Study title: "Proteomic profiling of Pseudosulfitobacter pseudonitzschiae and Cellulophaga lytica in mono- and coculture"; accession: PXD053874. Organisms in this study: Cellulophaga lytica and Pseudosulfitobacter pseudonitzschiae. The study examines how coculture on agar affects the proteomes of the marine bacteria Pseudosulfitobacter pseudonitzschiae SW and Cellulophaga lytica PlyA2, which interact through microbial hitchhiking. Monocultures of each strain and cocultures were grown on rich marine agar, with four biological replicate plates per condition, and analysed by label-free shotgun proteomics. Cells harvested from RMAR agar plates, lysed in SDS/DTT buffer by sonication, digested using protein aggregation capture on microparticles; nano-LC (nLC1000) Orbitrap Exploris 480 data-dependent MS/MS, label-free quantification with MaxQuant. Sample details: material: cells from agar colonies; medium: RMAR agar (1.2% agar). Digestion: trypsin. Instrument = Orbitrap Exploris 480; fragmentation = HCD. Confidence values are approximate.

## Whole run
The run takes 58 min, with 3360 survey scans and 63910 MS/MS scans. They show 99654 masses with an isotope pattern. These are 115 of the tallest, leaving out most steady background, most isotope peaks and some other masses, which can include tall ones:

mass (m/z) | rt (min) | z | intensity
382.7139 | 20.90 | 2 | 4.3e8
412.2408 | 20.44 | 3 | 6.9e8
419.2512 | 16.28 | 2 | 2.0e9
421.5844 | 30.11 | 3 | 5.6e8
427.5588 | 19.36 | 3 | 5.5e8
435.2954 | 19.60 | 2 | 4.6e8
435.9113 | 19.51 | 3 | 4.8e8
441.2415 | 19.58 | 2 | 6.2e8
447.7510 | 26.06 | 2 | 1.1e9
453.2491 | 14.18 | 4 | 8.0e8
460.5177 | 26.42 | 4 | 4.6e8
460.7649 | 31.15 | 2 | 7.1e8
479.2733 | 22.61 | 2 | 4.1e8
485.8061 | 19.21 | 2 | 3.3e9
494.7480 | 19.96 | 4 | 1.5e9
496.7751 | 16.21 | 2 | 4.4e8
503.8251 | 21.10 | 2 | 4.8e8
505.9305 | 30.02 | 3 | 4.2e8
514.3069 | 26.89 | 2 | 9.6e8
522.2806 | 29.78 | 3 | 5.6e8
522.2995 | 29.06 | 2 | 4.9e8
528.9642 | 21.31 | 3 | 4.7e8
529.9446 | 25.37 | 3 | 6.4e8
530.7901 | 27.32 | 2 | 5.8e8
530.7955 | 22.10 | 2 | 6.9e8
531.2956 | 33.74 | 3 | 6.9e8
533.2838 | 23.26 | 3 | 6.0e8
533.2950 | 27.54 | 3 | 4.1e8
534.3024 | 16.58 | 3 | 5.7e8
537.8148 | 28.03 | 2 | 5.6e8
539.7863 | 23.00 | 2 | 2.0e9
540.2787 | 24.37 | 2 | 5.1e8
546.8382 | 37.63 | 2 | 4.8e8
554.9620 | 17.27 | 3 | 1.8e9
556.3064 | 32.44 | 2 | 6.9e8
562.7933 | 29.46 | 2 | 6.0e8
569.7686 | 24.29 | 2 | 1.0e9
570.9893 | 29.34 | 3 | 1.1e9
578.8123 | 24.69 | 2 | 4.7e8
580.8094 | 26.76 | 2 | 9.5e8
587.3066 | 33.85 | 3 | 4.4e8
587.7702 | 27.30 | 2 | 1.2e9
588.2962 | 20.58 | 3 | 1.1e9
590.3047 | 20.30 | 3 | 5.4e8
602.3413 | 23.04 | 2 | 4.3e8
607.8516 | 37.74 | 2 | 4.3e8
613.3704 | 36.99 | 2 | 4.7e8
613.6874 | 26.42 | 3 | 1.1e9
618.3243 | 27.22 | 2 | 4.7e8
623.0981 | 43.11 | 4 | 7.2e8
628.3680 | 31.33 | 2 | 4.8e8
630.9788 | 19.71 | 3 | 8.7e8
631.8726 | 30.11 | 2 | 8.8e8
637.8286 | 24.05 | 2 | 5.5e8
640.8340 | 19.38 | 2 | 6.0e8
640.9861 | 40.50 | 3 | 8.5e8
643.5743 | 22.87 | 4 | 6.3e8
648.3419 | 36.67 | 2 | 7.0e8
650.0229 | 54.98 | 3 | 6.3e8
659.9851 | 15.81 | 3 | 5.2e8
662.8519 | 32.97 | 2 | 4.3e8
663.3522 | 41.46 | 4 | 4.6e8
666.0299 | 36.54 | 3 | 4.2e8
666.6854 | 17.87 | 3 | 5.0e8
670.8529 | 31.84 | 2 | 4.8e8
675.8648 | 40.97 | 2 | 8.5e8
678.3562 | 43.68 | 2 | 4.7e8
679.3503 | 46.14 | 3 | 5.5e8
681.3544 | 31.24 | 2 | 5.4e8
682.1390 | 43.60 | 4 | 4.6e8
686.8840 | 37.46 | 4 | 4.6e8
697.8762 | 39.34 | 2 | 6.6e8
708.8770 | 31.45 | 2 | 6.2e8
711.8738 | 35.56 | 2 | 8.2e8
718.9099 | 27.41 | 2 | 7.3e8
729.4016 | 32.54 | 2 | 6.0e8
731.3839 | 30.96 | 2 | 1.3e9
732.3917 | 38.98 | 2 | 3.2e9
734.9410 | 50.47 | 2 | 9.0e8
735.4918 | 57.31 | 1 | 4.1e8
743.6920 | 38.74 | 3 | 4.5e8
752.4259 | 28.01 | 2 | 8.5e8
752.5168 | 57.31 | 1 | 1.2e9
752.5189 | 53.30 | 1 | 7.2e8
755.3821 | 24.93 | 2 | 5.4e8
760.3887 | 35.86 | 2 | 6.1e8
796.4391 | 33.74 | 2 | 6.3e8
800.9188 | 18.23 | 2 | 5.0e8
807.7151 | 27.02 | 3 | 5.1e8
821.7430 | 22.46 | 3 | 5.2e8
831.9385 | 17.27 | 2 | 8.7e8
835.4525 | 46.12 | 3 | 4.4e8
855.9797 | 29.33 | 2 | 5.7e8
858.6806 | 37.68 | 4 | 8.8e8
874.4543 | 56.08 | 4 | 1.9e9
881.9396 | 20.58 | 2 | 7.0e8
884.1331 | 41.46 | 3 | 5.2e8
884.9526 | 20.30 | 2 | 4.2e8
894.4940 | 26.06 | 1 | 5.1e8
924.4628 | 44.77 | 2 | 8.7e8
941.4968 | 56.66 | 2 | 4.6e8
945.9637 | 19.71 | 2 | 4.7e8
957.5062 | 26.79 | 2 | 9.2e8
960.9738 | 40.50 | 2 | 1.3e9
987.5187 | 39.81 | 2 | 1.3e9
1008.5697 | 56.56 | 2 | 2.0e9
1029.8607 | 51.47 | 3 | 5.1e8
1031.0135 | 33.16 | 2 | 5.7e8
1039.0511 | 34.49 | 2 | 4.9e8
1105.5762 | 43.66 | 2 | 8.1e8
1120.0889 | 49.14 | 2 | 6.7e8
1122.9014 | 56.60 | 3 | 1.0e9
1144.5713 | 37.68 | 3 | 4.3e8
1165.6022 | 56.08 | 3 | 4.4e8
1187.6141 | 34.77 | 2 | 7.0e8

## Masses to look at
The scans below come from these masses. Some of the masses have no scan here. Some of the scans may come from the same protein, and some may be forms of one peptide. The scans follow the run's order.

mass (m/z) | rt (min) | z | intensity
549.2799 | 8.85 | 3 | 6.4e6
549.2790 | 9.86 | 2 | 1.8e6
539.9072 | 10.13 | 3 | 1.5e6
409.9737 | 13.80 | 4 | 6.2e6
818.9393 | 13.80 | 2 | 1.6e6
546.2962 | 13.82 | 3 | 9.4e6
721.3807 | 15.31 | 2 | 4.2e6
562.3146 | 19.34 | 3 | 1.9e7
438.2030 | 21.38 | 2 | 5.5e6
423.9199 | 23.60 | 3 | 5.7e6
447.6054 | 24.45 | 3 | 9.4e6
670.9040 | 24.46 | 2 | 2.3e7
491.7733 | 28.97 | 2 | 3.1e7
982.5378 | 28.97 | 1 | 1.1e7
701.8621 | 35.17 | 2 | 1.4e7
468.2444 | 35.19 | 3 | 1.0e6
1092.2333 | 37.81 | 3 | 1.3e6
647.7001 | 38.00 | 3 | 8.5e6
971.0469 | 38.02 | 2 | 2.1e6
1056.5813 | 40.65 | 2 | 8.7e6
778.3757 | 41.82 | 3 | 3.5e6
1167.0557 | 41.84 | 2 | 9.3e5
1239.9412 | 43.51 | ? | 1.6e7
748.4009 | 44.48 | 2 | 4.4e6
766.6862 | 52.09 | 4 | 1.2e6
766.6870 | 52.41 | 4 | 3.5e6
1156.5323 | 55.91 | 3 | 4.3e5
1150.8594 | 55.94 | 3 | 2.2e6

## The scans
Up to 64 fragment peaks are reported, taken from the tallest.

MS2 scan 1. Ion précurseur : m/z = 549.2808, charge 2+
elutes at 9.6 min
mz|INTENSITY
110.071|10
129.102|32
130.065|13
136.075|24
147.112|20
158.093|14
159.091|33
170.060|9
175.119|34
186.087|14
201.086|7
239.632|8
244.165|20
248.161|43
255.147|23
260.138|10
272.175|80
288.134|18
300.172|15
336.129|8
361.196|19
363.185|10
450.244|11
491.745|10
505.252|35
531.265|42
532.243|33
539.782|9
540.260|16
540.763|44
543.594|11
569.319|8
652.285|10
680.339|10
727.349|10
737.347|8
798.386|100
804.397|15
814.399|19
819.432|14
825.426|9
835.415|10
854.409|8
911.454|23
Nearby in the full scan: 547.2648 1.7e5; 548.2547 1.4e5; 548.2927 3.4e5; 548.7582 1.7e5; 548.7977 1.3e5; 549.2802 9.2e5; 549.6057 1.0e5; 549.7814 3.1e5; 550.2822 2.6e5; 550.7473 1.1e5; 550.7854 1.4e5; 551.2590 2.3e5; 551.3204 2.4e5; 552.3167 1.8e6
What each peak is:
- y(7), 798.386
- a(2), 272.175
- parent-NH3++, 540.763
- W immonium, 159.091
- y(1)-H2O, 129.102
- y(8), 911.454
- y(1), 147.112
- b(2), 300.172
- H immonium, 110.071
- y(6), 727.349
Rank 1: WLANNSHQK
Probability correct: 95%
Close rivals: none in contention

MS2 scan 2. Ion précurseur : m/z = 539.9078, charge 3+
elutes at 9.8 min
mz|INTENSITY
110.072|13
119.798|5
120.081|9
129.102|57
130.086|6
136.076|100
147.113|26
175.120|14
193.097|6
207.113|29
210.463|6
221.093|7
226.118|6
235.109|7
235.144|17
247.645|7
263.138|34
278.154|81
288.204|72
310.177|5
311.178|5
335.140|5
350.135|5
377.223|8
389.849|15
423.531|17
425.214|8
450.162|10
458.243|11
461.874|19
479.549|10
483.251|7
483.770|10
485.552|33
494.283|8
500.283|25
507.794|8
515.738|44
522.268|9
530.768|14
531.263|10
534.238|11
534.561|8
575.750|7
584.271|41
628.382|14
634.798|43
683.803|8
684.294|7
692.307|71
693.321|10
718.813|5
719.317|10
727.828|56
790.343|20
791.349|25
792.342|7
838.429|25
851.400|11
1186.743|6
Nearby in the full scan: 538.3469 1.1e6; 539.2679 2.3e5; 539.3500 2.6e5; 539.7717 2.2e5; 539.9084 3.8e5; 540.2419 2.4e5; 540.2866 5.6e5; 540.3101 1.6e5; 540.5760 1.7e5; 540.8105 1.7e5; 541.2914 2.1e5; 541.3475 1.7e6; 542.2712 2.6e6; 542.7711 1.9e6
What each peak is:
- Y immonium, 136.076
- y(11)++, 692.307
- y(12)++, 727.828
- y(8)++, 515.738
- y(10)++, 634.798
- y(9)++, 584.271
- y(12)+++, 485.552
- a(2), 207.113
- y(11)+++, 461.874
- y(10)+++, 423.531
- y(1), 175.120
- H immonium, 110.072
- parent-NH3+++, 534.238
- y(12)-NH3++, 719.317
- y(3), 494.283
- y(11)-NH3++, 683.803
- y(9)-NH3++, 575.750
- internal GY, 221.093
- b(2), 235.109
- y(3)++, 247.645
- internal GY-CO, 193.097
- b(3), 350.135
- y(12)-H2O++, 718.813
Rank 1: YADTHGYSNDRYR
Probability correct: 99%
Close rivals: none in contention

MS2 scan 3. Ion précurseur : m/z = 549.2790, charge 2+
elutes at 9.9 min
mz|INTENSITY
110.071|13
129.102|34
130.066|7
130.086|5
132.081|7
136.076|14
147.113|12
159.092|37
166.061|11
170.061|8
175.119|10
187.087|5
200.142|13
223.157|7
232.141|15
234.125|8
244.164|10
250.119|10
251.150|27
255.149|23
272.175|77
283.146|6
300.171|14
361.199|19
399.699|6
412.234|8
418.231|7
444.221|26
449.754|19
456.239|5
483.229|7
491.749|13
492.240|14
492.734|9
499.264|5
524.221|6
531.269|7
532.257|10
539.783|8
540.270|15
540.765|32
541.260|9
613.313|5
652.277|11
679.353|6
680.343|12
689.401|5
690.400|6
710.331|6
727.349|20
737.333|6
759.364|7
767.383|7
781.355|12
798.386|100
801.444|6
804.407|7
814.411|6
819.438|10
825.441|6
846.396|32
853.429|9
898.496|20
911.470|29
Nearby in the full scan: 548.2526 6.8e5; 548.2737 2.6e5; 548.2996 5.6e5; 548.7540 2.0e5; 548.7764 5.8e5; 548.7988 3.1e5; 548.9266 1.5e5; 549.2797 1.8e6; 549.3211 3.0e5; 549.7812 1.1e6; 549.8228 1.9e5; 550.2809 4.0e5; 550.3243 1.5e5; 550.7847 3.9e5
Same precursor as scan 1 and at about the same time. Shared peaks include that scan's b(2), y(1), y(6), y(7) and y(8).
What each peak is:
- y(7), 798.386
- a(2), 272.175
- W immonium, 159.092
- y(1)-H2O, 129.102
- parent-NH3++, 540.765
- y(8), 911.470
- y(6), 727.349
- parent-H2O++, 540.270
- b(2), 300.171
- H immonium, 110.071
- y(1), 147.113
- y(7)-NH3, 781.355
- y(3), 412.234
- y(6)-NH3, 710.331
- y(7)++, 399.699
- y(8)++, 456.239
- y(5), 613.313
- y(4), 499.264
- y(1)-NH3, 130.086
Rank 1: WLANNSHQK
Probability correct: 99%
Close rivals: none in contention

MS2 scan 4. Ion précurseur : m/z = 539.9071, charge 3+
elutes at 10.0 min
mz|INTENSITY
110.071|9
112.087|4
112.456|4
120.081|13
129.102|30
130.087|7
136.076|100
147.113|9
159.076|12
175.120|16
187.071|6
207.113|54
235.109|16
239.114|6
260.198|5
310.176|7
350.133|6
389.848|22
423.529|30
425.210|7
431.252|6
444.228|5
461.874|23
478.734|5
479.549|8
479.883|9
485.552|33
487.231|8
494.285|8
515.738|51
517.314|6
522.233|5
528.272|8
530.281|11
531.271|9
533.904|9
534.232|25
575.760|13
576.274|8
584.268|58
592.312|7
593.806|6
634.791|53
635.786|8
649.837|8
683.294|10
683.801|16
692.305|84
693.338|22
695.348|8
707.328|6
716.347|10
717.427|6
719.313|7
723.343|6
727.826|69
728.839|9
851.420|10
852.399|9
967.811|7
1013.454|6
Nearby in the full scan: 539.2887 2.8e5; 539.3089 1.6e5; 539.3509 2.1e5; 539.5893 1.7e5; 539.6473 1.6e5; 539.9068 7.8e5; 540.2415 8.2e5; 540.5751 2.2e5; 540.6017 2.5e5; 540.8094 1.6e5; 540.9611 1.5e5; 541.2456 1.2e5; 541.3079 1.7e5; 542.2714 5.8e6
Same precursor as scan 2 and at about the same time. Recurring here: that scan's y(8)++, y(9)++, y(10)++, y(10)+++, y(11)++, y(11)+++, y(12)++ and y(12)+++.
What each peak is:
- Y immonium, 136.076
- y(11)++, 692.305
- y(12)++, 727.826
- y(9)++, 584.268
- a(2), 207.113
- y(10)++, 634.791
- y(8)++, 515.738
- y(12)+++, 485.552
- y(10)+++, 423.529
- parent-NH3+++, 534.232
- y(11)+++, 461.874
- y(1), 175.120
- y(11)-NH3++, 683.801
- b(2), 235.109
- y(9)-NH3++, 575.760
- internal AD-CO, 159.076
- y(11)-H2O++, 683.294
- H immonium, 110.071
- parent-H2O+++, 533.904
- y(3), 494.285
- y(7)++, 487.231
- y(12)-NH3++, 719.313
- b(3), 350.133
- y(8)-NH3, 1013.454
- internal AD, 187.071
- internal TH, 239.114
- y(5), 723.343
- R-NH3 immonium, 112.087
Rank 1: YADTHGYSNDRYR
Probability correct: 99%
Close rivals: none in contention

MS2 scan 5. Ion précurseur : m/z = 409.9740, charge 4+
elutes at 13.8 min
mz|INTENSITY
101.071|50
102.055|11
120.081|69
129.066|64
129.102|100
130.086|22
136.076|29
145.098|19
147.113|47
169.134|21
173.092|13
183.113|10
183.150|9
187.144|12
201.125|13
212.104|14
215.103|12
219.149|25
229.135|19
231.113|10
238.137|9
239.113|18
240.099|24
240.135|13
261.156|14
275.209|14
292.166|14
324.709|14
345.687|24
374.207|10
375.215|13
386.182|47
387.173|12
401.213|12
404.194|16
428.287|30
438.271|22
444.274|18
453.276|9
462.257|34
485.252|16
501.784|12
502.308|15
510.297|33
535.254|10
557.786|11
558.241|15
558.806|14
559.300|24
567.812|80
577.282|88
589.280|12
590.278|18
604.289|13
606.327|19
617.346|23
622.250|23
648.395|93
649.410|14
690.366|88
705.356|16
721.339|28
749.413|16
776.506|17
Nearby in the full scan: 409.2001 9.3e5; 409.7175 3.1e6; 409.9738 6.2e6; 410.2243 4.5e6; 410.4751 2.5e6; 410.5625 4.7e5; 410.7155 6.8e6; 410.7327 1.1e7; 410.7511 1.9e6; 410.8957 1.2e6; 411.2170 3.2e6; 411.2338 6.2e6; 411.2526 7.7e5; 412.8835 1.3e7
What each peak is:
- y(1)-H2O, 129.102
- y(9)++, 567.812
- F immonium, 120.081
- a(1), 101.071
- y(1), 147.113
- b(3)-H2O, 386.182
- y(8)++, 510.297
- Y immonium, 136.076
- b(2)-NH3, 240.099
- y(9)-NH3++, 559.300
- y(10)++, 617.346
- y(1)-NH3, 130.086
- y(3), 438.271
- y(7)-H2O++, 444.274
- b(2)-H2O, 239.113
- y(6), 776.506
- b(4)-H2O, 485.252
- b(3), 404.194
- y(2), 275.209
- y(5)++, 324.709
- internal YK, 292.166
- y(9)-H2O++, 558.806
- internal VD, 215.103
- y(8)-NH3++, 501.784
- E immonium, 102.055
- b(9)-NH3++, 535.254
- internal PIY, 374.207
- y(7)++, 453.276
Rank 1: QQFVDNEKPIYKK
Probability correct: 99%
Close rivals: none in contention

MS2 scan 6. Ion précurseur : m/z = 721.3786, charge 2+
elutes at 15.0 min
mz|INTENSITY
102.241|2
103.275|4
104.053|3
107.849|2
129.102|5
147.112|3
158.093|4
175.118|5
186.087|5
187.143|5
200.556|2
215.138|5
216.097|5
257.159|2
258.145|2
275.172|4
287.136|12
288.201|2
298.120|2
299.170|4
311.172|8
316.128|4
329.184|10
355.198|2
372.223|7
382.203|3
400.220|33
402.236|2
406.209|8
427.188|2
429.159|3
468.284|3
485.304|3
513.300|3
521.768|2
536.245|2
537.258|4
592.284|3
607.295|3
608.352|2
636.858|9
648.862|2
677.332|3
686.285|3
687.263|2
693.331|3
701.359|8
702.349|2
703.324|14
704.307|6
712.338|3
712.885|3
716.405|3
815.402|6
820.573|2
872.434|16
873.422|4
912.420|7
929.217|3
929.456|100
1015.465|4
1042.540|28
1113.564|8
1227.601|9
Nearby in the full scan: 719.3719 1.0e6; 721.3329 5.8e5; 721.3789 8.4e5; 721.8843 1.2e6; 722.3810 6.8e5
What each peak is:
- y(9), 929.456
- b(4), 400.220
- y(10), 1042.540
- y(8), 872.434
- b(3), 329.184
- y(12), 1227.601
- b(3)-H2O, 311.172
- y(11), 1113.564
- y(6), 701.359
- a(4), 372.223
- y(9)-NH3, 912.420
- y(7), 815.402
- b(2), 215.138
- a(2), 187.143
- internal NA, 186.087
- y(1), 175.118
- internal TN, 216.097
- y(1)-NH3, 158.093
- internal NAI, 299.170
- a(5), 485.304
- b(5), 513.300
- b(4)-H2O, 382.203
- y(10)++, 521.768
- y(2), 288.201
Rank 1: ITNAIGGNGQNNIR
Probability correct: 99%
Close rivals: none in contention

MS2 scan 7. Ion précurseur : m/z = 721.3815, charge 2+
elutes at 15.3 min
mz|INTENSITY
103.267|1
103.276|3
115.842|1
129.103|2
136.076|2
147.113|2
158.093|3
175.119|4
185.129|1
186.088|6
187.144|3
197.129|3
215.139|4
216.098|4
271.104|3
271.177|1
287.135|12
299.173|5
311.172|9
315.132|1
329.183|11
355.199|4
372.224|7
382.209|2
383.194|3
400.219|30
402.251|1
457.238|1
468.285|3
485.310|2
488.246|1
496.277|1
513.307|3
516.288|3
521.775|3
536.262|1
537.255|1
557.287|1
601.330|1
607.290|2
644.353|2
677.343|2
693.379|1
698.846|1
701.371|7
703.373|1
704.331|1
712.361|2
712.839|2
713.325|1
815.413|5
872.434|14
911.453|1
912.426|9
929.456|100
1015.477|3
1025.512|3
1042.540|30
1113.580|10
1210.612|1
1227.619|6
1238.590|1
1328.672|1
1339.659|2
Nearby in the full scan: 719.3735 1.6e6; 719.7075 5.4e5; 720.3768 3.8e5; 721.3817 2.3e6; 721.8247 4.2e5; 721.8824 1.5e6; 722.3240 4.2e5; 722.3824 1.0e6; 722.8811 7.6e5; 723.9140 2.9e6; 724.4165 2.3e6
The same precursor as scan 6 and at about the same time. Recurring here: that scan's y(6), y(7), y(8), y(9), y(10), y(10)++, y(11) and y(12).
What each peak is:
- y(9), 929.456
- b(4), 400.219
- y(10), 1042.540
- y(8), 872.434
- internal TNA, 287.135
- b(3), 329.183
- y(11), 1113.580
- b(3)-H2O, 311.172
- y(9)-NH3, 912.426
- y(6), 701.371
- a(4), 372.224
- y(12), 1227.619
- internal NA, 186.088
- internal NAI, 299.173
- y(7), 815.413
- b(2), 215.139
- y(1), 175.119
- internal TN, 216.098
- b(4)-NH3, 383.194
- b(5), 513.307
- y(10)-NH3, 1025.512
- a(2), 187.144
- y(4), 516.288
- y(10)++, 521.775
- b(2)-H2O, 197.129
- y(1)-NH3, 158.093
- a(5), 485.310
- b(4)-H2O, 382.209
- y(5), 644.353
- y(3), 402.251
- y(11)++, 557.287
- y(13), 1328.672
- y(2)-NH3, 271.177
- b(5)-NH3, 496.277
- internal AI, 185.129
Rank 1: ITNAIGGNGQNNIR
Probability correct: 99%
Close rivals: none in contention

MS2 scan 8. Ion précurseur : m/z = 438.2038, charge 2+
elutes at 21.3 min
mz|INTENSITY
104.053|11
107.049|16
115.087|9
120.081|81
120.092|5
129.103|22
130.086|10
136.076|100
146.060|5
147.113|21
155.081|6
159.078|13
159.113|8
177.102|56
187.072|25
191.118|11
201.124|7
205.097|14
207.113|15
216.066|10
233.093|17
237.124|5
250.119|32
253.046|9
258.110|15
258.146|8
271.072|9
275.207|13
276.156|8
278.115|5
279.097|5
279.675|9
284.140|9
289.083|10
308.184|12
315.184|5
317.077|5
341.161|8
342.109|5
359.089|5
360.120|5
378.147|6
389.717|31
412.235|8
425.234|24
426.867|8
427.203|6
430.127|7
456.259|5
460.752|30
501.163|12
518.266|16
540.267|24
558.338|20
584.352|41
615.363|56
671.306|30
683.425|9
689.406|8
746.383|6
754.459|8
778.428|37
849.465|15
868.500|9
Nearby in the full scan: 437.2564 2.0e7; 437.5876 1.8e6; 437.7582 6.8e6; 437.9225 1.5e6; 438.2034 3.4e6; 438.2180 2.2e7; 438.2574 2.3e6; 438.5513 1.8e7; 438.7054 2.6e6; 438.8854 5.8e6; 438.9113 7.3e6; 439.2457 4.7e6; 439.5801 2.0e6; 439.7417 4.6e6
What each peak is:
- Y immonium, 136.076
- F immonium, 120.081
- a(2), 177.102
- y(5), 671.306
- y(4), 540.267
- y(1)-H2O, 129.103
- y(1), 147.113
- b(2), 205.097
- M immonium, 104.053
- y(1)-NH3, 130.086
- y(2), 276.156
- y(2)-H2O, 258.146
Rank 1: GFMTYEK
Probability correct: 60%
Close rivals: none in contention
Probable co-eluting peptide: NYDAAYGPWKK (3+, m/z 438.22): y(2) 275.207, b(2) 278.115, y(4) 558.338, y(5) 615.363, y(6) 778.428, y(7) 849.465

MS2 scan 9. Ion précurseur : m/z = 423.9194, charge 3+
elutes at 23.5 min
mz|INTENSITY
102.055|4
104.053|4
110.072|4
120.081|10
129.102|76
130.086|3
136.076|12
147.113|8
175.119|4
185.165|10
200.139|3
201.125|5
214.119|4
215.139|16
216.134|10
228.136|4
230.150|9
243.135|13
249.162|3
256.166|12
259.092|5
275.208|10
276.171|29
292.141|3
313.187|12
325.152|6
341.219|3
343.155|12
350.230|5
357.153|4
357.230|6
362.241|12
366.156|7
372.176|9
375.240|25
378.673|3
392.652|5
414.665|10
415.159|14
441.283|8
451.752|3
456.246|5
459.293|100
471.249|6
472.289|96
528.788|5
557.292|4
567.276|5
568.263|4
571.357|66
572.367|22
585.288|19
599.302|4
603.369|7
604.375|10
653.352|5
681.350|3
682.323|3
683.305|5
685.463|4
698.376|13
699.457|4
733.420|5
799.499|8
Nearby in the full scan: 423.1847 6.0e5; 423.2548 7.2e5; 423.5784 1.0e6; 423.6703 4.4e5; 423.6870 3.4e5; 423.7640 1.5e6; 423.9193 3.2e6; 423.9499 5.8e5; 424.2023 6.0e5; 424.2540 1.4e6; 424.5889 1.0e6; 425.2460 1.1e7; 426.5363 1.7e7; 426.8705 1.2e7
What each peak is:
- y(4), 459.293
- y(1)-H2O, 129.102
- b(5), 585.288
- a(2), 215.139
- b(6), 698.376
- b(2), 243.135
- internal PSK, 313.187
- y(3), 362.241
- y(2), 275.208
- b(3), 372.176
- y(4)++, 230.150
- y(4)-H2O, 441.283
- y(7), 799.499
- y(1), 147.113
- b(4), 471.249
- b(5)-H2O, 567.276
- internal EVNL, 456.246
- E immonium, 102.055
- b(5)-NH3, 568.263
- a(5), 557.292
- y(6), 685.463
- y(1)-NH3, 130.086
- b(6)-NH3, 681.350
- internal NLL, 341.219
Rank 1: LEEVNLLPSKK
Probability correct: 99%
Close rivals: none in contention

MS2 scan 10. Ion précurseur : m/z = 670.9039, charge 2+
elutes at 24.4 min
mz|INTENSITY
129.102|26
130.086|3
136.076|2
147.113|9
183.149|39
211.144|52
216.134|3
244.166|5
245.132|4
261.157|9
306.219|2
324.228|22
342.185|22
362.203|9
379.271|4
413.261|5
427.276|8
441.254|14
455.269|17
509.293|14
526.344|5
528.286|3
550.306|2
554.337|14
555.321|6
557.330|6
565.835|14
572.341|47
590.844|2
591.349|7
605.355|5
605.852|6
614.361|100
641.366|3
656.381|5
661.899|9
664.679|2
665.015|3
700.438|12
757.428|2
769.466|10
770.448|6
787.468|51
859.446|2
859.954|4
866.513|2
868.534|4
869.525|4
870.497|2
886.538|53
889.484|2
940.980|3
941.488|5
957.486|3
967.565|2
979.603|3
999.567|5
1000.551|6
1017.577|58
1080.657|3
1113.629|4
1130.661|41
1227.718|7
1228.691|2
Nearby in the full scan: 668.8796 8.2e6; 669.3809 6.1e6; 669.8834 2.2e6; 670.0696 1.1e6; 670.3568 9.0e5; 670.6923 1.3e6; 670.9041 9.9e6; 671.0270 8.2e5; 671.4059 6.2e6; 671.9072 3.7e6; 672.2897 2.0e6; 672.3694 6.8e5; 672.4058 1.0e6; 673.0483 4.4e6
What each peak is:
- y(11)++, 614.361
- y(9), 1017.577
- y(8), 886.538
- b(2), 211.144
- y(7), 787.468
- y(5), 572.341
- y(10), 1130.661
- a(2), 183.149
- y(1)-H2O, 129.102
- b(3), 324.228
- internal PLM, 342.185
- b(4), 455.269
- y(9)++, 509.293
- internal PLMV, 441.254
- b(5), 554.337
- y(10)++, 565.835
- y(6), 700.438
- b(7), 769.466
- parent-H2O++, 661.899
- y(2), 261.157
- y(1), 147.113
- y(3), 362.203
- a(4), 427.276
- y(11), 1227.718
- y(7)-NH3, 770.448
- y(9)-NH3, 1000.551
- y(11)-NH3++, 605.852
- y(11)-H2O++, 605.355
- a(5), 526.344
- internal PLMVSK, 656.381
- y(9)-H2O, 999.567
- internal LM, 245.132
- y(8)-H2O, 868.534
- y(10)-NH3, 1113.629
- internal SK, 216.134
- y(1)-NH3, 130.086
- b(6), 641.366
- internal PLMVS, 528.286
- b(9), 979.603
- b(10), 1080.657
- b(8), 866.513
- b(3)-H2O, 306.219
Rank 1: LPLMVSKPLTNK
Probability correct: 99%
Close rivals: none in contention

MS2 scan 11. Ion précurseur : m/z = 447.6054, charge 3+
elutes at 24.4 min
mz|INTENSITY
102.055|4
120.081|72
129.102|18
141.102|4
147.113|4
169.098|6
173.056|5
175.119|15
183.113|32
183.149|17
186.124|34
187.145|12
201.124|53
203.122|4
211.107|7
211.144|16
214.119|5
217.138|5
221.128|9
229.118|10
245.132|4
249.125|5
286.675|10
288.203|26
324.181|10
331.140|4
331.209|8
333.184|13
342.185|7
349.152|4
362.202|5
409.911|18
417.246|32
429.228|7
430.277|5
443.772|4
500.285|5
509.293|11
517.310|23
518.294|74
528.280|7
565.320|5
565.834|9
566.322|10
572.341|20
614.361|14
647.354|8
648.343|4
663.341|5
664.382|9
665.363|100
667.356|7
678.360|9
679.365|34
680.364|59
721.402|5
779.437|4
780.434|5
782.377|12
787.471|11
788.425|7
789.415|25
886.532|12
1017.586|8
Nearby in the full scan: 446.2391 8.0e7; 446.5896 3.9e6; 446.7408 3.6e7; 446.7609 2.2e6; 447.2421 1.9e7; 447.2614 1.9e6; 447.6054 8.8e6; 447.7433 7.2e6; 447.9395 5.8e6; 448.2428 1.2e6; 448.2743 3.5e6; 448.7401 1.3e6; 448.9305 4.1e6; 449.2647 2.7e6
Same neutral mass as scan 10, in a different charge state and at about the same time. Shared peaks include scan 10's y(3), y(5), y(7), y(8), y(9), y(9)++, y(10)++ and y(11)++.
What each peak is:
- y(5), 572.341
- y(1)-H2O, 129.102
- y(11)+++, 409.911
- a(2), 183.149
- b(2), 211.144
- y(11)++, 614.361
- y(8), 886.532
- y(7), 787.471
- y(9)++, 509.293
- y(5)++, 286.675
- y(10)++, 565.834
- y(9), 1017.586
- y(3), 362.202
- y(9)-H2O++, 500.285
- y(8)++, 443.772
- y(1), 147.113
Rank 1: LPLMVSKPLTNK
Probability correct: 90%
Close rivals: none in contention

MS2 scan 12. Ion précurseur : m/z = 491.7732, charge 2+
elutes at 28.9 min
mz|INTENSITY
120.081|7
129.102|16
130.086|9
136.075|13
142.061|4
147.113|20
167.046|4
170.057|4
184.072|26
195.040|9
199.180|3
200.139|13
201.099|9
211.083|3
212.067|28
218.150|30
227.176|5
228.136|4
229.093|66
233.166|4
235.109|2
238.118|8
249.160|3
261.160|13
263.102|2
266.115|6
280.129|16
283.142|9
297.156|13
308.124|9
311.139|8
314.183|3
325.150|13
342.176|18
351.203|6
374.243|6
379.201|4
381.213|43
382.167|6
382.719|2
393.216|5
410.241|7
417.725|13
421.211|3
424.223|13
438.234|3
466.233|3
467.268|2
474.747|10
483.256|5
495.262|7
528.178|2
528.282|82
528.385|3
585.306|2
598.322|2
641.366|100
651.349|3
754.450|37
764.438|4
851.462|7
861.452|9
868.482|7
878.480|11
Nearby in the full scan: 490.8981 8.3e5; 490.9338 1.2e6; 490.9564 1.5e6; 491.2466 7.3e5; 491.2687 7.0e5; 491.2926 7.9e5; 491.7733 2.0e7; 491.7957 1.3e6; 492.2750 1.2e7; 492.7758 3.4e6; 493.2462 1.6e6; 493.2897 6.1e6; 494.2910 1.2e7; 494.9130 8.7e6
What each peak is:
- y(5), 641.366
- y(4), 528.282
- b(2), 229.093
- y(3), 381.213
- y(6), 754.450
- y(2), 218.150
- b(2)-NH3, 212.067
- y(1), 147.113
- b(3), 342.176
- y(1)-H2O, 129.102
- y(2)-H2O, 200.139
- b(3)-NH3, 325.150
- internal LFY, 424.223
- Y immonium, 136.075
- internal LF, 261.160
- internal FY-CO, 283.142
- y(1)-NH3, 130.086
- a(2), 201.099
- internal FY, 311.139
- y(7)-NH3, 851.462
- internal LFYA, 495.262
- F immonium, 120.081
- internal ILF, 374.243
- parent-NH3++, 483.256
- internal IL, 227.176
- internal LF-CO, 233.166
- internal NI, 228.136
- a(3), 314.183
- b(4)-NH3, 438.234
- internal IL-CO, 199.180
- b(2)-H2O, 211.083
- internal YA, 235.109
- b(5)-NH3, 585.306
Rank 1: NNILFYAK
Probability correct: 99%
Close rivals: none in contention

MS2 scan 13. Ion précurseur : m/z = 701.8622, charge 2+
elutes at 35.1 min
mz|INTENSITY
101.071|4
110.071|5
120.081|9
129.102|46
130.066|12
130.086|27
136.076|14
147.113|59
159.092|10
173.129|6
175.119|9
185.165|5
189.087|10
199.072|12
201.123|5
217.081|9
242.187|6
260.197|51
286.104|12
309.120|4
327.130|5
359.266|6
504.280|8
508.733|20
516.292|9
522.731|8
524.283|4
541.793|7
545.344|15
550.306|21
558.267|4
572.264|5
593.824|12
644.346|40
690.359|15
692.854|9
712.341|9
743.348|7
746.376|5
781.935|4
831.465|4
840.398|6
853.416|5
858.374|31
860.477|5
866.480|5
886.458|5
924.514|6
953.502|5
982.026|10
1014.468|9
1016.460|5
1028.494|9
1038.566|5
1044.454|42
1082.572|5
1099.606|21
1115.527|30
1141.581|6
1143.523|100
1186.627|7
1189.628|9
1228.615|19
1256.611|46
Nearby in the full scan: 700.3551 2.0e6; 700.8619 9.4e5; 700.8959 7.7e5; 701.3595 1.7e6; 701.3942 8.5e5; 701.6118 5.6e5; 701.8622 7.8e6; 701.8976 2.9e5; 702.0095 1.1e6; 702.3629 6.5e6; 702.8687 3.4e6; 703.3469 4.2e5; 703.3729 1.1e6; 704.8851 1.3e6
What each peak is:
- b(9), 1143.523
- y(1), 147.113
- y(2), 260.197
- y(1)-H2O, 129.102
- b(10), 1256.611
- b(8), 1044.454
- y(10)++, 644.346
- b(7), 858.374
- a(9), 1115.527
- y(1)-NH3, 130.086
- y(8)++, 550.306
- y(8), 1099.606
- a(10), 1228.615
- y(4), 545.344
- b(3)-H2O, 286.104
- y(9)++, 593.824
- b(2)-H2O, 199.072
- W immonium, 159.092
- a(2), 189.087
- b(2), 217.081
- parent-H2O++, 692.854
- b(8)++, 522.731
- y(8)-NH3++, 541.793
- b(6), 743.348
- y(9), 1186.627
- y(2)-H2O, 242.187
- y(3), 359.266
- b(9)++, 572.264
- a(8), 1016.460
- y(8)-NH3, 1082.572
Rank 1: DTSPWRDWVIK
Probability correct: 99%
Close rivals: none in contention

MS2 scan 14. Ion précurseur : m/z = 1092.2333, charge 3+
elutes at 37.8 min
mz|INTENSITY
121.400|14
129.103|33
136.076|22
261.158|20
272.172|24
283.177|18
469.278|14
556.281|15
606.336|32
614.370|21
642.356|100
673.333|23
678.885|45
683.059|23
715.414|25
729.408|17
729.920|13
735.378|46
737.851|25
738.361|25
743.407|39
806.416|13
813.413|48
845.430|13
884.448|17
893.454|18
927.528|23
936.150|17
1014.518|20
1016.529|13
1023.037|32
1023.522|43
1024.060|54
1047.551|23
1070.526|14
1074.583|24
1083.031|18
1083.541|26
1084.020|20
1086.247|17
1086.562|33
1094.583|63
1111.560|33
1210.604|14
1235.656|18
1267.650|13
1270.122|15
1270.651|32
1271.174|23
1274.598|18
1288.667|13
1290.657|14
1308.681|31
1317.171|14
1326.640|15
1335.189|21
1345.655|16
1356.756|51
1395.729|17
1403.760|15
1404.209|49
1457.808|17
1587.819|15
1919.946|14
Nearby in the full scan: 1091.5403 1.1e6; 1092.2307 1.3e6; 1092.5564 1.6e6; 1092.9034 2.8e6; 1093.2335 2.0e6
What each peak is:
- y(6), 642.356
- y(13), 1356.756
- b(7), 735.378
- y(13)++, 678.885
- y(7), 743.407
- parent-NH3+++, 1086.562
- y(1)-H2O, 129.103
- b(11), 1111.560
- b(6), 606.336
- y(24)++, 1270.651
- b(14)++, 737.851
- y(10), 1074.583
- b(13)++, 673.333
- y(9), 927.528
- Y immonium, 136.076
- internal PGKFAI, 614.370
- y(25)++, 1335.189
- y(2), 261.158
- b(12), 1274.598
- internal PGK, 283.177
- b(9), 893.454
- y(14)++, 729.408
- y(14), 1457.808
- b(13), 1345.655
- b(11)++, 556.281
- b(25)++, 1317.171
- b(5), 469.278
- b(8), 806.416
Rank 1: GGLQLHEASFAYAELTETPGKFAITPGNLNK
Probability correct: 99%
Close rivals: none in contention

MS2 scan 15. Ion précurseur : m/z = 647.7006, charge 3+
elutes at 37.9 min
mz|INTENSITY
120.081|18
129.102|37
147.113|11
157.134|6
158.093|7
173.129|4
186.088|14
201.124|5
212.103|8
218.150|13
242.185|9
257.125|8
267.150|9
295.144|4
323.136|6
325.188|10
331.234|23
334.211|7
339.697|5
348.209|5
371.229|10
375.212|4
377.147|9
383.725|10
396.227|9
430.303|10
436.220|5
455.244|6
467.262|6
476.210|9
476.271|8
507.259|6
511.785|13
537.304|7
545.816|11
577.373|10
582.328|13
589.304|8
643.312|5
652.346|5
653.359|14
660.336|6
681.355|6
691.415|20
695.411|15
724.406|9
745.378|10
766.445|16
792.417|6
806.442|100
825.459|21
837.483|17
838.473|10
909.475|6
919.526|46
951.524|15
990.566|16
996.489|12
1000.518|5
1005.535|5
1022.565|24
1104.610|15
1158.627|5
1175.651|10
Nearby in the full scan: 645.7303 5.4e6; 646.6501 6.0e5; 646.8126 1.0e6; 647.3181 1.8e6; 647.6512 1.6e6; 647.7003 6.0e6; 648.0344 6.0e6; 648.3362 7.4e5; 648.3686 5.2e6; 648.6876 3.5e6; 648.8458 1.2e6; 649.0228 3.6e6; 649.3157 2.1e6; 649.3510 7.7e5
What each peak is:
- y(7), 806.442
- y(8), 919.526
- y(1)-H2O, 129.102
- b(10), 1022.565
- y(3), 331.234
- y(6), 691.415
- F immonium, 120.081
- b(8), 837.483
- b(7), 766.445
- y(9), 990.566
- b(6), 695.411
- b(9), 951.524
- y(10), 1104.610
- internal AN, 186.088
- y(2), 218.150
- b(10)++, 511.785
- b(5), 582.328
- y(1), 147.113
- y(4), 430.303
- b(3), 371.229
- internal PNL, 325.188
- y(11), 1175.651
- y(5), 577.373
- b(7)++, 383.725
- internal DNF, 377.147
- b(2), 242.185
- internal PNLA, 396.227
- internal PN, 212.103
- b(9)++, 476.271
- internal AAN, 257.125
- internal AN-CO, 158.093
- b(9)-H2O++, 467.262
- b(10)-NH3, 1005.535
- y(2)-NH3, 201.124
- b(6)-NH3++, 339.697
- b(6)++, 348.209
- y(11)-NH3, 1158.627
- b(7)-NH3++, 375.212
Rank 1: IKEPNLAANAIDNFVLAK
Probability correct: 99%
Close rivals: none in contention

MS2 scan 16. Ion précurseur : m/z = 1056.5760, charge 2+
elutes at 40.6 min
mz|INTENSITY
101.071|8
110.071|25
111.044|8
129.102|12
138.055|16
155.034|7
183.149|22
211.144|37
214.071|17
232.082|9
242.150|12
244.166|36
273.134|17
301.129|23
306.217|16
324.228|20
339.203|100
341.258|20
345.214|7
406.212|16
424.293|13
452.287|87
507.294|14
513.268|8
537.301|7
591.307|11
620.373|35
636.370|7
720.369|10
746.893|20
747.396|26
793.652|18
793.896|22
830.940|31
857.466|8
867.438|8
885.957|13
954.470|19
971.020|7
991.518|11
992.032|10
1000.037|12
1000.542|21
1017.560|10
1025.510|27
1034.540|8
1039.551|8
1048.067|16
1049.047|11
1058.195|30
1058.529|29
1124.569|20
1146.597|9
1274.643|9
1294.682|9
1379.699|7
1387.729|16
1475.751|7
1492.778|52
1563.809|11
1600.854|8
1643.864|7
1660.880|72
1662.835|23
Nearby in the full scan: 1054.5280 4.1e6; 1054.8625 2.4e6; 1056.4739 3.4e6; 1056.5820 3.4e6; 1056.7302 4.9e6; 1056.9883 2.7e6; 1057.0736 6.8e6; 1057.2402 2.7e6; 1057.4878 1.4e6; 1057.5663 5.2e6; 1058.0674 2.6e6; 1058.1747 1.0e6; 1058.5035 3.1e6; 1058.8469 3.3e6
What each peak is:
- internal PLQ, 339.203
- b(4), 452.287
- y(16), 1660.880
- y(14), 1492.778
- b(2), 211.144
- y(2), 244.166
- b(6), 620.373
- y(16)++, 830.940
- y(9), 1025.510
- y(14)++ isotope, 747.396
- a(2), 183.149
- y(19)++ isotope, 1000.542
- b(3), 324.228
- y(14)++, 746.893
- y(10), 1124.569
- y(8), 954.470
- b(3)-H2O, 306.217
- parent-NH3++, 1048.067
- internal PLQPA, 507.294
- y(17)-H2O++, 885.957
- a(4), 424.293
- y(1)-H2O, 129.102
- internal LQ, 242.150
- y(19)++, 1000.037
- y(15), 1563.809
- y(19)-NH3++, 991.518
- y(6), 720.369
- y(12), 1294.682
- y(7), 867.438
- Q immonium, 101.071
- internal PAPTGL, 537.301
- y(3), 345.214
- y(14)-NH3, 1475.751
Rank 1: IPLQPAPTGLVASFNFNTPK
Probability correct: 99%
Close rivals: none in contention

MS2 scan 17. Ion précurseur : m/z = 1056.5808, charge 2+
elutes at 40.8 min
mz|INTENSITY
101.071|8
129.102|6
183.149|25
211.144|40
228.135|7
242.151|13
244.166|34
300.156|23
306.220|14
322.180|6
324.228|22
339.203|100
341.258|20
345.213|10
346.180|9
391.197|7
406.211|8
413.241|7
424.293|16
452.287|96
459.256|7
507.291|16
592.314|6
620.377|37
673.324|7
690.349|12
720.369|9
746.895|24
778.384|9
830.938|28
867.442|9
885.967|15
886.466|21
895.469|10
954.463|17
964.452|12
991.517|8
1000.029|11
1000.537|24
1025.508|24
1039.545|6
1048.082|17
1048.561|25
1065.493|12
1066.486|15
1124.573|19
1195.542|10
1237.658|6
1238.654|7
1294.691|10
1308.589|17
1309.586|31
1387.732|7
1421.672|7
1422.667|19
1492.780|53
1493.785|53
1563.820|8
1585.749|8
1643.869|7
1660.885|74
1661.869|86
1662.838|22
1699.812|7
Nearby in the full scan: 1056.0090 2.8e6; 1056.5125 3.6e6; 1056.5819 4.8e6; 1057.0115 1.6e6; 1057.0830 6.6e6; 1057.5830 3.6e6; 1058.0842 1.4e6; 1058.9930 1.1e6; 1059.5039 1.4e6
Same precursor as scan 16 and at about the same time. Recurring here: scan 16's y(10), y(12), y(14), y(14)++, y(15), y(16), y(16)++ and y(19)++.
What each peak is:
- internal PLQ, 339.203
- b(4), 452.287
- y(16), 1660.885
- y(14), 1492.780
- y(14) isotope, 1493.785
- b(2), 211.144
- b(6), 620.377
- y(2), 244.166
- y(16)++, 830.938
- a(2), 183.149
- y(14)++, 746.895
- y(9), 1025.508
- y(19)++ isotope, 1000.537
- b(3), 324.228
- y(17)-H2O++ isotope, 886.466
- y(10), 1124.573
- y(8), 954.463
- internal PLQPA, 507.291
- a(4), 424.293
- y(17)-H2O++, 885.967
- b(3)-H2O, 306.220
- internal LQ, 242.151
- y(19)++, 1000.029
- y(12), 1294.691
- y(3), 345.213
- y(6), 720.369
- y(7), 867.442
- Q immonium, 101.071
- y(15), 1563.820
- y(19)-NH3++, 991.517
- y(4), 459.256
- y(11) isotope, 1238.654
- y(1)-H2O, 129.102
- y(11), 1237.658
Rank 1: IPLQPAPTGLVASFNFNTPK
Probability correct: 99%
Close rivals: none in contention

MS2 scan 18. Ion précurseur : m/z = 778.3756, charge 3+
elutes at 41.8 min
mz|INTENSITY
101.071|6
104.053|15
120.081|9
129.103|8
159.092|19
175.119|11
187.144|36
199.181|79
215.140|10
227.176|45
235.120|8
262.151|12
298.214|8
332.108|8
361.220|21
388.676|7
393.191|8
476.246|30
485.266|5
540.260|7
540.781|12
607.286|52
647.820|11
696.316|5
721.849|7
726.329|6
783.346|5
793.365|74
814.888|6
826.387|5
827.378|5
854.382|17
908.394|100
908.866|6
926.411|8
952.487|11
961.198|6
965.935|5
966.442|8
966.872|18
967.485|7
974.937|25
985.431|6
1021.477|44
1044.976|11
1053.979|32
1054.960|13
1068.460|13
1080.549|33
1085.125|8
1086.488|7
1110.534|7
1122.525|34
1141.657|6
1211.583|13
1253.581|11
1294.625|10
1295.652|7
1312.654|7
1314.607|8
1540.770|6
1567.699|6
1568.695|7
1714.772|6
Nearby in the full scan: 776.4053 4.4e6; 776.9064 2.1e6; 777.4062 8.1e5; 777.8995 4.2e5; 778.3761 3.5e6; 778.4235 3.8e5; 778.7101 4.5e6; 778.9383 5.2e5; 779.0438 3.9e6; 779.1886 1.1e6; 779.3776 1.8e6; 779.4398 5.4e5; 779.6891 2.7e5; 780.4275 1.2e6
What each peak is:
- y(7), 908.394
- a(2), 199.181
- y(6), 793.365
- y(5), 607.286
- b(2), 227.176
- y(8), 1021.477
- internal TL-CO, 187.144
- y(9), 1122.525
- b(10), 1080.549
- y(18)++, 1053.979
- y(4), 476.246
- y(16)++, 974.937
- y(3), 361.220
- W immonium, 159.092
- M immonium, 104.053
- b(11), 1211.583
- y(2), 262.151
- b(10)++, 540.781
- y(18)-H2O++, 1044.976
- b(12)-H2O++, 647.820
- y(1), 175.119
- b(9), 952.487
- y(10), 1253.581
- b(12)-H2O, 1294.625
- internal TL, 215.140
- F immonium, 120.081
- b(3), 298.214
- internal PH, 235.120
- y(15)++, 926.411
- internal ASPH, 393.191
- y(16)-H2O++ isotope, 966.442
- y(19)++, 1110.534
- y(13) isotope, 1568.695
- y(6)-NH3++, 388.676
- b(12), 1312.654
- y(14), 1714.772
- b(14), 1540.770
- Q immonium, 101.071
- y(13), 1567.699
- y(16)-H2O++, 965.935
- internal PHFGEQ, 696.316
Rank 1: LLASPHFGEQMTLDWMDVSR
Probability correct: 99%
Close rivals: none in contention

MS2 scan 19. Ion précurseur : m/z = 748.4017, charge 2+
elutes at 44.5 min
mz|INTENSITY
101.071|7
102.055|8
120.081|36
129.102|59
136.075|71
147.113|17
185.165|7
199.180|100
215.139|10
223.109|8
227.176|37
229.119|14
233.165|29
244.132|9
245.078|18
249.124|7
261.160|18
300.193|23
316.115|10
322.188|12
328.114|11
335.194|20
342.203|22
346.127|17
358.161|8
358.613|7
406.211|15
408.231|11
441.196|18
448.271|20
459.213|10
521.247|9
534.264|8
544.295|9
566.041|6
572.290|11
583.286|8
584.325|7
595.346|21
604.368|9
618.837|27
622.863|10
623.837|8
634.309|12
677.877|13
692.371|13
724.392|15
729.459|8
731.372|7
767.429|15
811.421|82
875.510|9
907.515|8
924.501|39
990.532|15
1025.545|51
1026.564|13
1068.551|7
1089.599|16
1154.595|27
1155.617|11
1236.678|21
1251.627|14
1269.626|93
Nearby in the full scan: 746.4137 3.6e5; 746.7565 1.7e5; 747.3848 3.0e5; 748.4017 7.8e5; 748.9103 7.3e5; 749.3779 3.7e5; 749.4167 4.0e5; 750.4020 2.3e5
What each peak is:
- a(2), 199.180
- y(11), 1269.626
- y(7), 811.421
- y(1)-H2O, 129.102
- y(9), 1025.545
- y(8), 924.501
- b(2), 227.176
- F immonium, 120.081
- internal FL-CO, 233.165
- y(10), 1154.595
- b(3), 342.203
- y(5), 595.346
- y(4), 448.271
- y(3), 335.194
- internal FL, 261.160
- internal DE, 245.078
- internal DET, 346.127
- y(1), 147.113
- y(7)++, 406.211
- y(6), 724.392
- y(11)-H2O, 1251.627
- internal LD, 229.119
- internal DET-H2O, 328.114
- b(5), 572.290
- internal LDET, 459.213
- internal TI, 215.139
- a(5), 544.295
- E immonium, 102.055
- internal LDE, 358.161
Rank 1: LLDETISEFLTSK
Probability correct: 99%
Close rivals: none in contention

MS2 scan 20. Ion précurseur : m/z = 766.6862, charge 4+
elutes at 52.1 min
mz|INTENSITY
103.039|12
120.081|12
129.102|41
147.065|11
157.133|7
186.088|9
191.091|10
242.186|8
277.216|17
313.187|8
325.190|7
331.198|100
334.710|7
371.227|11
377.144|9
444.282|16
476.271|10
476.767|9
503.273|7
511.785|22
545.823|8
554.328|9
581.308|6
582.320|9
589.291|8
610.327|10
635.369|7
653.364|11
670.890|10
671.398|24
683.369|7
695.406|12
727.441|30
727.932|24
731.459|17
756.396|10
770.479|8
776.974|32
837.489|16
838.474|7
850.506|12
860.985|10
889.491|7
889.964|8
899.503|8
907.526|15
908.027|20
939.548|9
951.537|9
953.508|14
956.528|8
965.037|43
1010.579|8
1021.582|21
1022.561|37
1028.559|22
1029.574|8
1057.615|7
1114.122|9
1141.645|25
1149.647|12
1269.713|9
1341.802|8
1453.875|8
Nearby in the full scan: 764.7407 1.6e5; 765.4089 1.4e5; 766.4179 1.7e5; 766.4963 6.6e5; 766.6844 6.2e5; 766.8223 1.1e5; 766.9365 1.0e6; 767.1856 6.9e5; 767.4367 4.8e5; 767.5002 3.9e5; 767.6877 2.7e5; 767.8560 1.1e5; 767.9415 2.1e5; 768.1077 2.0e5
Compared with scan 15, this peptide measures about 1122.64 Da heavier. Recurring here: that scan's b(3), b(5), b(6), b(8), b(9), b(9)++, b(10) and b(10)++. Shifted by that mass: scan 15's y(3) to 1453.875 (y(13) here).
What each peak is:
- y(3), 331.198
- y(17)++, 965.037
- y(1)-H2O, 129.102
- b(10), 1022.561
- y(14)++, 776.974
- y(13)++, 727.441
- y(10), 1141.645
- y(6), 671.398
- b(10)++, 511.785
- y(9), 1028.559
- y(18)++, 1021.582
- y(16)++ isotope, 908.027
- y(4), 444.282
- b(8), 837.489
- y(16)++, 907.526
- b(18)-NH3++, 953.508
- F immonium, 120.081
- b(6), 695.406
- y(15)++, 850.506
- y(21)++, 1149.647
- b(3), 371.227
- y(12)++, 670.890
- b(14)++, 756.396
- b(9)++, 476.271
- b(9), 951.537
- internal DNF, 377.144
- a(5), 554.328
- y(20)++, 1114.122
- internal AN, 186.088
- b(5), 582.320
- y(17)-NH3++, 956.528
- y(3)-H2O, 313.187
- y(13), 1453.875
- y(7), 770.479
- y(8), 899.503
- b(2), 242.186
- internal PNL, 325.190
- y(11)++, 635.369
- b(17)-NH3++, 889.491
- b(10)-NH3++, 503.273
- internal PNLAAN, 581.308
Rank 1: IKEPNLAANAIDNFVLAKLEEVNLLPSK
Probability correct: 99%
Close rivals: none in contention

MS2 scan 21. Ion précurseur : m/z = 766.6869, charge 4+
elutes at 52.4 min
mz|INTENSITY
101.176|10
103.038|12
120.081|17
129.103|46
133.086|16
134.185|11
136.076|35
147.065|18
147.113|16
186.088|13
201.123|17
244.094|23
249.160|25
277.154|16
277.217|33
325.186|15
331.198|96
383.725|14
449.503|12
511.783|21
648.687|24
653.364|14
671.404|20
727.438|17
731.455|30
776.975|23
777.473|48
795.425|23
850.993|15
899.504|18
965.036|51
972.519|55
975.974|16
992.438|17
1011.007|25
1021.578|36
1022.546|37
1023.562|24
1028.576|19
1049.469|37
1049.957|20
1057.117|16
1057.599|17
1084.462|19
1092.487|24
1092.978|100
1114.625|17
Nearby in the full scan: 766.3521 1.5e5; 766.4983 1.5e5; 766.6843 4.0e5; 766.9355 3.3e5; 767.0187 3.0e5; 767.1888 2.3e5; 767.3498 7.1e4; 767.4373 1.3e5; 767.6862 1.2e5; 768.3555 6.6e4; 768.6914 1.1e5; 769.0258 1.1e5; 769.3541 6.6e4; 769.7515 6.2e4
The same precursor as scan 20 and at about the same time. Recurring here: scan 20's y(3), y(6), y(8), y(9), y(13)++, y(14)++, y(17)++ and y(18)++.
What each peak is:
- y(3), 331.198
- y(17)++, 965.036
- y(1)-H2O, 129.103
- b(10), 1022.546
- y(18)++, 1021.578
- y(14)++, 776.975
- b(10)++, 511.783
- y(6), 671.404
- y(9), 1028.576
- y(8), 899.504
- F immonium, 120.081
- y(13)++, 727.438
- y(19)++, 1057.117
- y(1), 147.113
- internal PNL, 325.186
- b(7)++, 383.725
Rank 1: IKEPNLAANAIDNFVLAKLEEVNLLPSK
Probability correct: 90%
Close rivals: none in contention

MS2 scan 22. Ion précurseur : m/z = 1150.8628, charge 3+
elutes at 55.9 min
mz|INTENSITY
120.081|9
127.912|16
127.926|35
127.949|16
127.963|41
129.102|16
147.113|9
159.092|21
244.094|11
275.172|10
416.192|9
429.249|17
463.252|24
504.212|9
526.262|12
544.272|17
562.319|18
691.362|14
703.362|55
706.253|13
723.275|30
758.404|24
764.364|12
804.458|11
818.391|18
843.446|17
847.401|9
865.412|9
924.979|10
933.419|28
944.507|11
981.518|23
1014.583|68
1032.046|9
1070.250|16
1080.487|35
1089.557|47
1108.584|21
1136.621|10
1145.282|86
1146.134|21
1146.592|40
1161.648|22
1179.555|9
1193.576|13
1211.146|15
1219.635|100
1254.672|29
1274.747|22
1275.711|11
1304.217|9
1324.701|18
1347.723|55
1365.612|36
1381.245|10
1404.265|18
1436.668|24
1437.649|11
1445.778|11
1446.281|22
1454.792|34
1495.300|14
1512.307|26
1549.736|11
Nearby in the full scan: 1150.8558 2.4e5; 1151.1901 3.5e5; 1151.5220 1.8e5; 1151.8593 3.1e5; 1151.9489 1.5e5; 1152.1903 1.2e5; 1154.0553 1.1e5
What each peak is:
- y(6), 703.362
- y(12), 1365.612
- y(9), 1080.487
- b(6), 723.275
- y(8), 933.419
- y(13), 1436.668
- W immonium, 159.092
- y(7), 818.391
- y(1)-H2O, 129.102
- b(6)-NH3, 706.253
- y(10), 1193.576
- internal PYNEFL, 764.364
- y(14), 1549.736
- internal AGD, 244.094
- y(2), 275.172
- y(1), 147.113
- F immonium, 120.081
- internal TWQ, 416.192
- internal PYNE, 504.212
Rank 1: SFNENMPYNEFLTWQLAGDLFDDPTTEQK
Probability correct: 90%
Close rivals: none in contention

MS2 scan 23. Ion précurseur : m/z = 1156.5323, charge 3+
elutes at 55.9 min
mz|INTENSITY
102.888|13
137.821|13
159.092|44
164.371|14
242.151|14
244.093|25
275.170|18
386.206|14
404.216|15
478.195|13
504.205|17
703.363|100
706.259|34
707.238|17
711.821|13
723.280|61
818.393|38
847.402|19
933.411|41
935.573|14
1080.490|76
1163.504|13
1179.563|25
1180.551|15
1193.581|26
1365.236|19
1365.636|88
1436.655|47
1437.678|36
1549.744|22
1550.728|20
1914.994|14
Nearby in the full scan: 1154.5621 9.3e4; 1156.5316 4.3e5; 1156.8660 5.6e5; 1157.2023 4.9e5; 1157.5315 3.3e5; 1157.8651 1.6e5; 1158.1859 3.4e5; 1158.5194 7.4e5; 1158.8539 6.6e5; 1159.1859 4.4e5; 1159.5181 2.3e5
What each peak is:
- y(6), 703.363
- y(12), 1365.636
- y(9), 1080.490
- b(6), 723.280
- y(13), 1436.655
- W immonium, 159.092
- y(8), 933.411
- y(7), 818.393
- b(6)-NH3, 706.259
- y(10), 1193.581
- internal NE, 244.093
- y(14), 1549.744
- y(2), 275.170
- y(3), 404.216
- y(3)-H2O, 386.206
- internal QL, 242.151
- b(4), 478.195
Rank 1: SFNENMPYNEFLTW[+15.9949]QLAGDLFDDPTTEQK as its M+1 isotope
Probability correct: 85%
Close rivals: none in contention

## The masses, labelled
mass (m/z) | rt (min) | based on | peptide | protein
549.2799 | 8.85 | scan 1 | WLANNSHQK | Cytochrome c domain-containing protein (F0R9G6)
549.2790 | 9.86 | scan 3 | WLANNSHQK | Cytochrome c domain-containing protein (F0R9G6)
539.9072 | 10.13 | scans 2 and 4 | YADTHGYSNDRYR | Cytochrome c domain-containing protein (F0R9G6)
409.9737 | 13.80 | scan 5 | QQFVDNEKPIYKK | Cytochrome c domain-containing protein (F0R9G6)
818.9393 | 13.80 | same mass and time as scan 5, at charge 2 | QQFVDNEKPIYKK | Cytochrome c domain-containing protein (F0R9G6)
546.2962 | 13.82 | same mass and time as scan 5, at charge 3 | QQFVDNEKPIYKK | Cytochrome c domain-containing protein (F0R9G6)
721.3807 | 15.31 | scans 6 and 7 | ITNAIGGNGQNNIR | Cytochrome c domain-containing protein (F0R9G6)
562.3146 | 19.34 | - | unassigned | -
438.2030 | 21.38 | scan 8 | GFMTYEK (uncertain) | Uncharacterized protein (F0RA87), if the peptide is right
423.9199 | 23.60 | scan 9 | LEEVNLLPSKK | Cytochrome c domain-containing protein (F0R9G6)
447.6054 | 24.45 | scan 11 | LPLMVSKPLTNK | Uncharacterized protein (F0RA87)
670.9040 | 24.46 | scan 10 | LPLMVSKPLTNK | Uncharacterized protein (F0RA87)
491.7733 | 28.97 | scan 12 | NNILFYAK | Uncharacterized protein (F0RA87)
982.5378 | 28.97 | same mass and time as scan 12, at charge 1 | NNILFYAK | Uncharacterized protein (F0RA87)
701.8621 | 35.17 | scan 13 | DTSPWRDWVIK | Cytochrome c domain-containing protein (F0R9G6)
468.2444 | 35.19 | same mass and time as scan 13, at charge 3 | DTSPWRDWVIK | Cytochrome c domain-containing protein (F0R9G6)
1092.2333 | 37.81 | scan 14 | GGLQLHEASFAYAELTETPGKFAITPGNLNK | Cytochrome c domain-containing protein (F0R9G6)
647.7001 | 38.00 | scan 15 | IKEPNLAANAIDNFVLAK | Cytochrome c domain-containing protein (F0R9G6)
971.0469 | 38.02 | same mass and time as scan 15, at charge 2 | IKEPNLAANAIDNFVLAK | Cytochrome c domain-containing protein (F0R9G6)
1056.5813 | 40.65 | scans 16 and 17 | IPLQPAPTGLVASFNFNTPK | Cytochrome c domain-containing protein (F0R9G6)
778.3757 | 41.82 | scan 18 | LLASPHFGEQMTLDWMDVSR | Cytochrome c domain-containing protein (F0R9G6)
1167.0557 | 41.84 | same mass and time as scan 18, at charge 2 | LLASPHFGEQMTLDWMDVSR | Cytochrome c domain-containing protein (F0R9G6)
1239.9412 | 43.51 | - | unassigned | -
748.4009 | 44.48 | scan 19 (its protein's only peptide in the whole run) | LLDETISEFLTSK | Uncharacterized protein (F0RF64) (rests on one peptide)
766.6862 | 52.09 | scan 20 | IKEPNLAANAIDNFVLAKLEEVNLLPSK | Cytochrome c domain-containing protein (F0R9G6)
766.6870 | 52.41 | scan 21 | IKEPNLAANAIDNFVLAKLEEVNLLPSK | Cytochrome c domain-containing protein (F0R9G6)
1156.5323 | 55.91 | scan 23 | SFNENMPYNEFLTW[+15.9949]QLAGDLFDDPTTEQK as its M+1 isotope | Cytochrome c domain-containing protein (F0R9G6)
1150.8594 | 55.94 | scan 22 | SFNENMPYNEFLTWQLAGDLFDDPTTEQK | Cytochrome c domain-containing protein (F0R9G6)

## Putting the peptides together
- Scans 1, 2, 3, 4, 5, 6, 7, 9, 13, 14, 15, 16, 17, 18, 20, 21, 22 and 23: 12 peptides of Cytochrome c domain-containing protein (Celly_0453, F0R9G6). These scans cover residues 67-97, 157-185, 228-300, 427-469 and 472-484 of its 1084 residues.
- Scans 10, 11 and 12: 2 peptides of Uncharacterized protein (Celly_1607, F0RA87). These scans cover residues 483-502 of its 514 residues. Scan 8 may belong here too.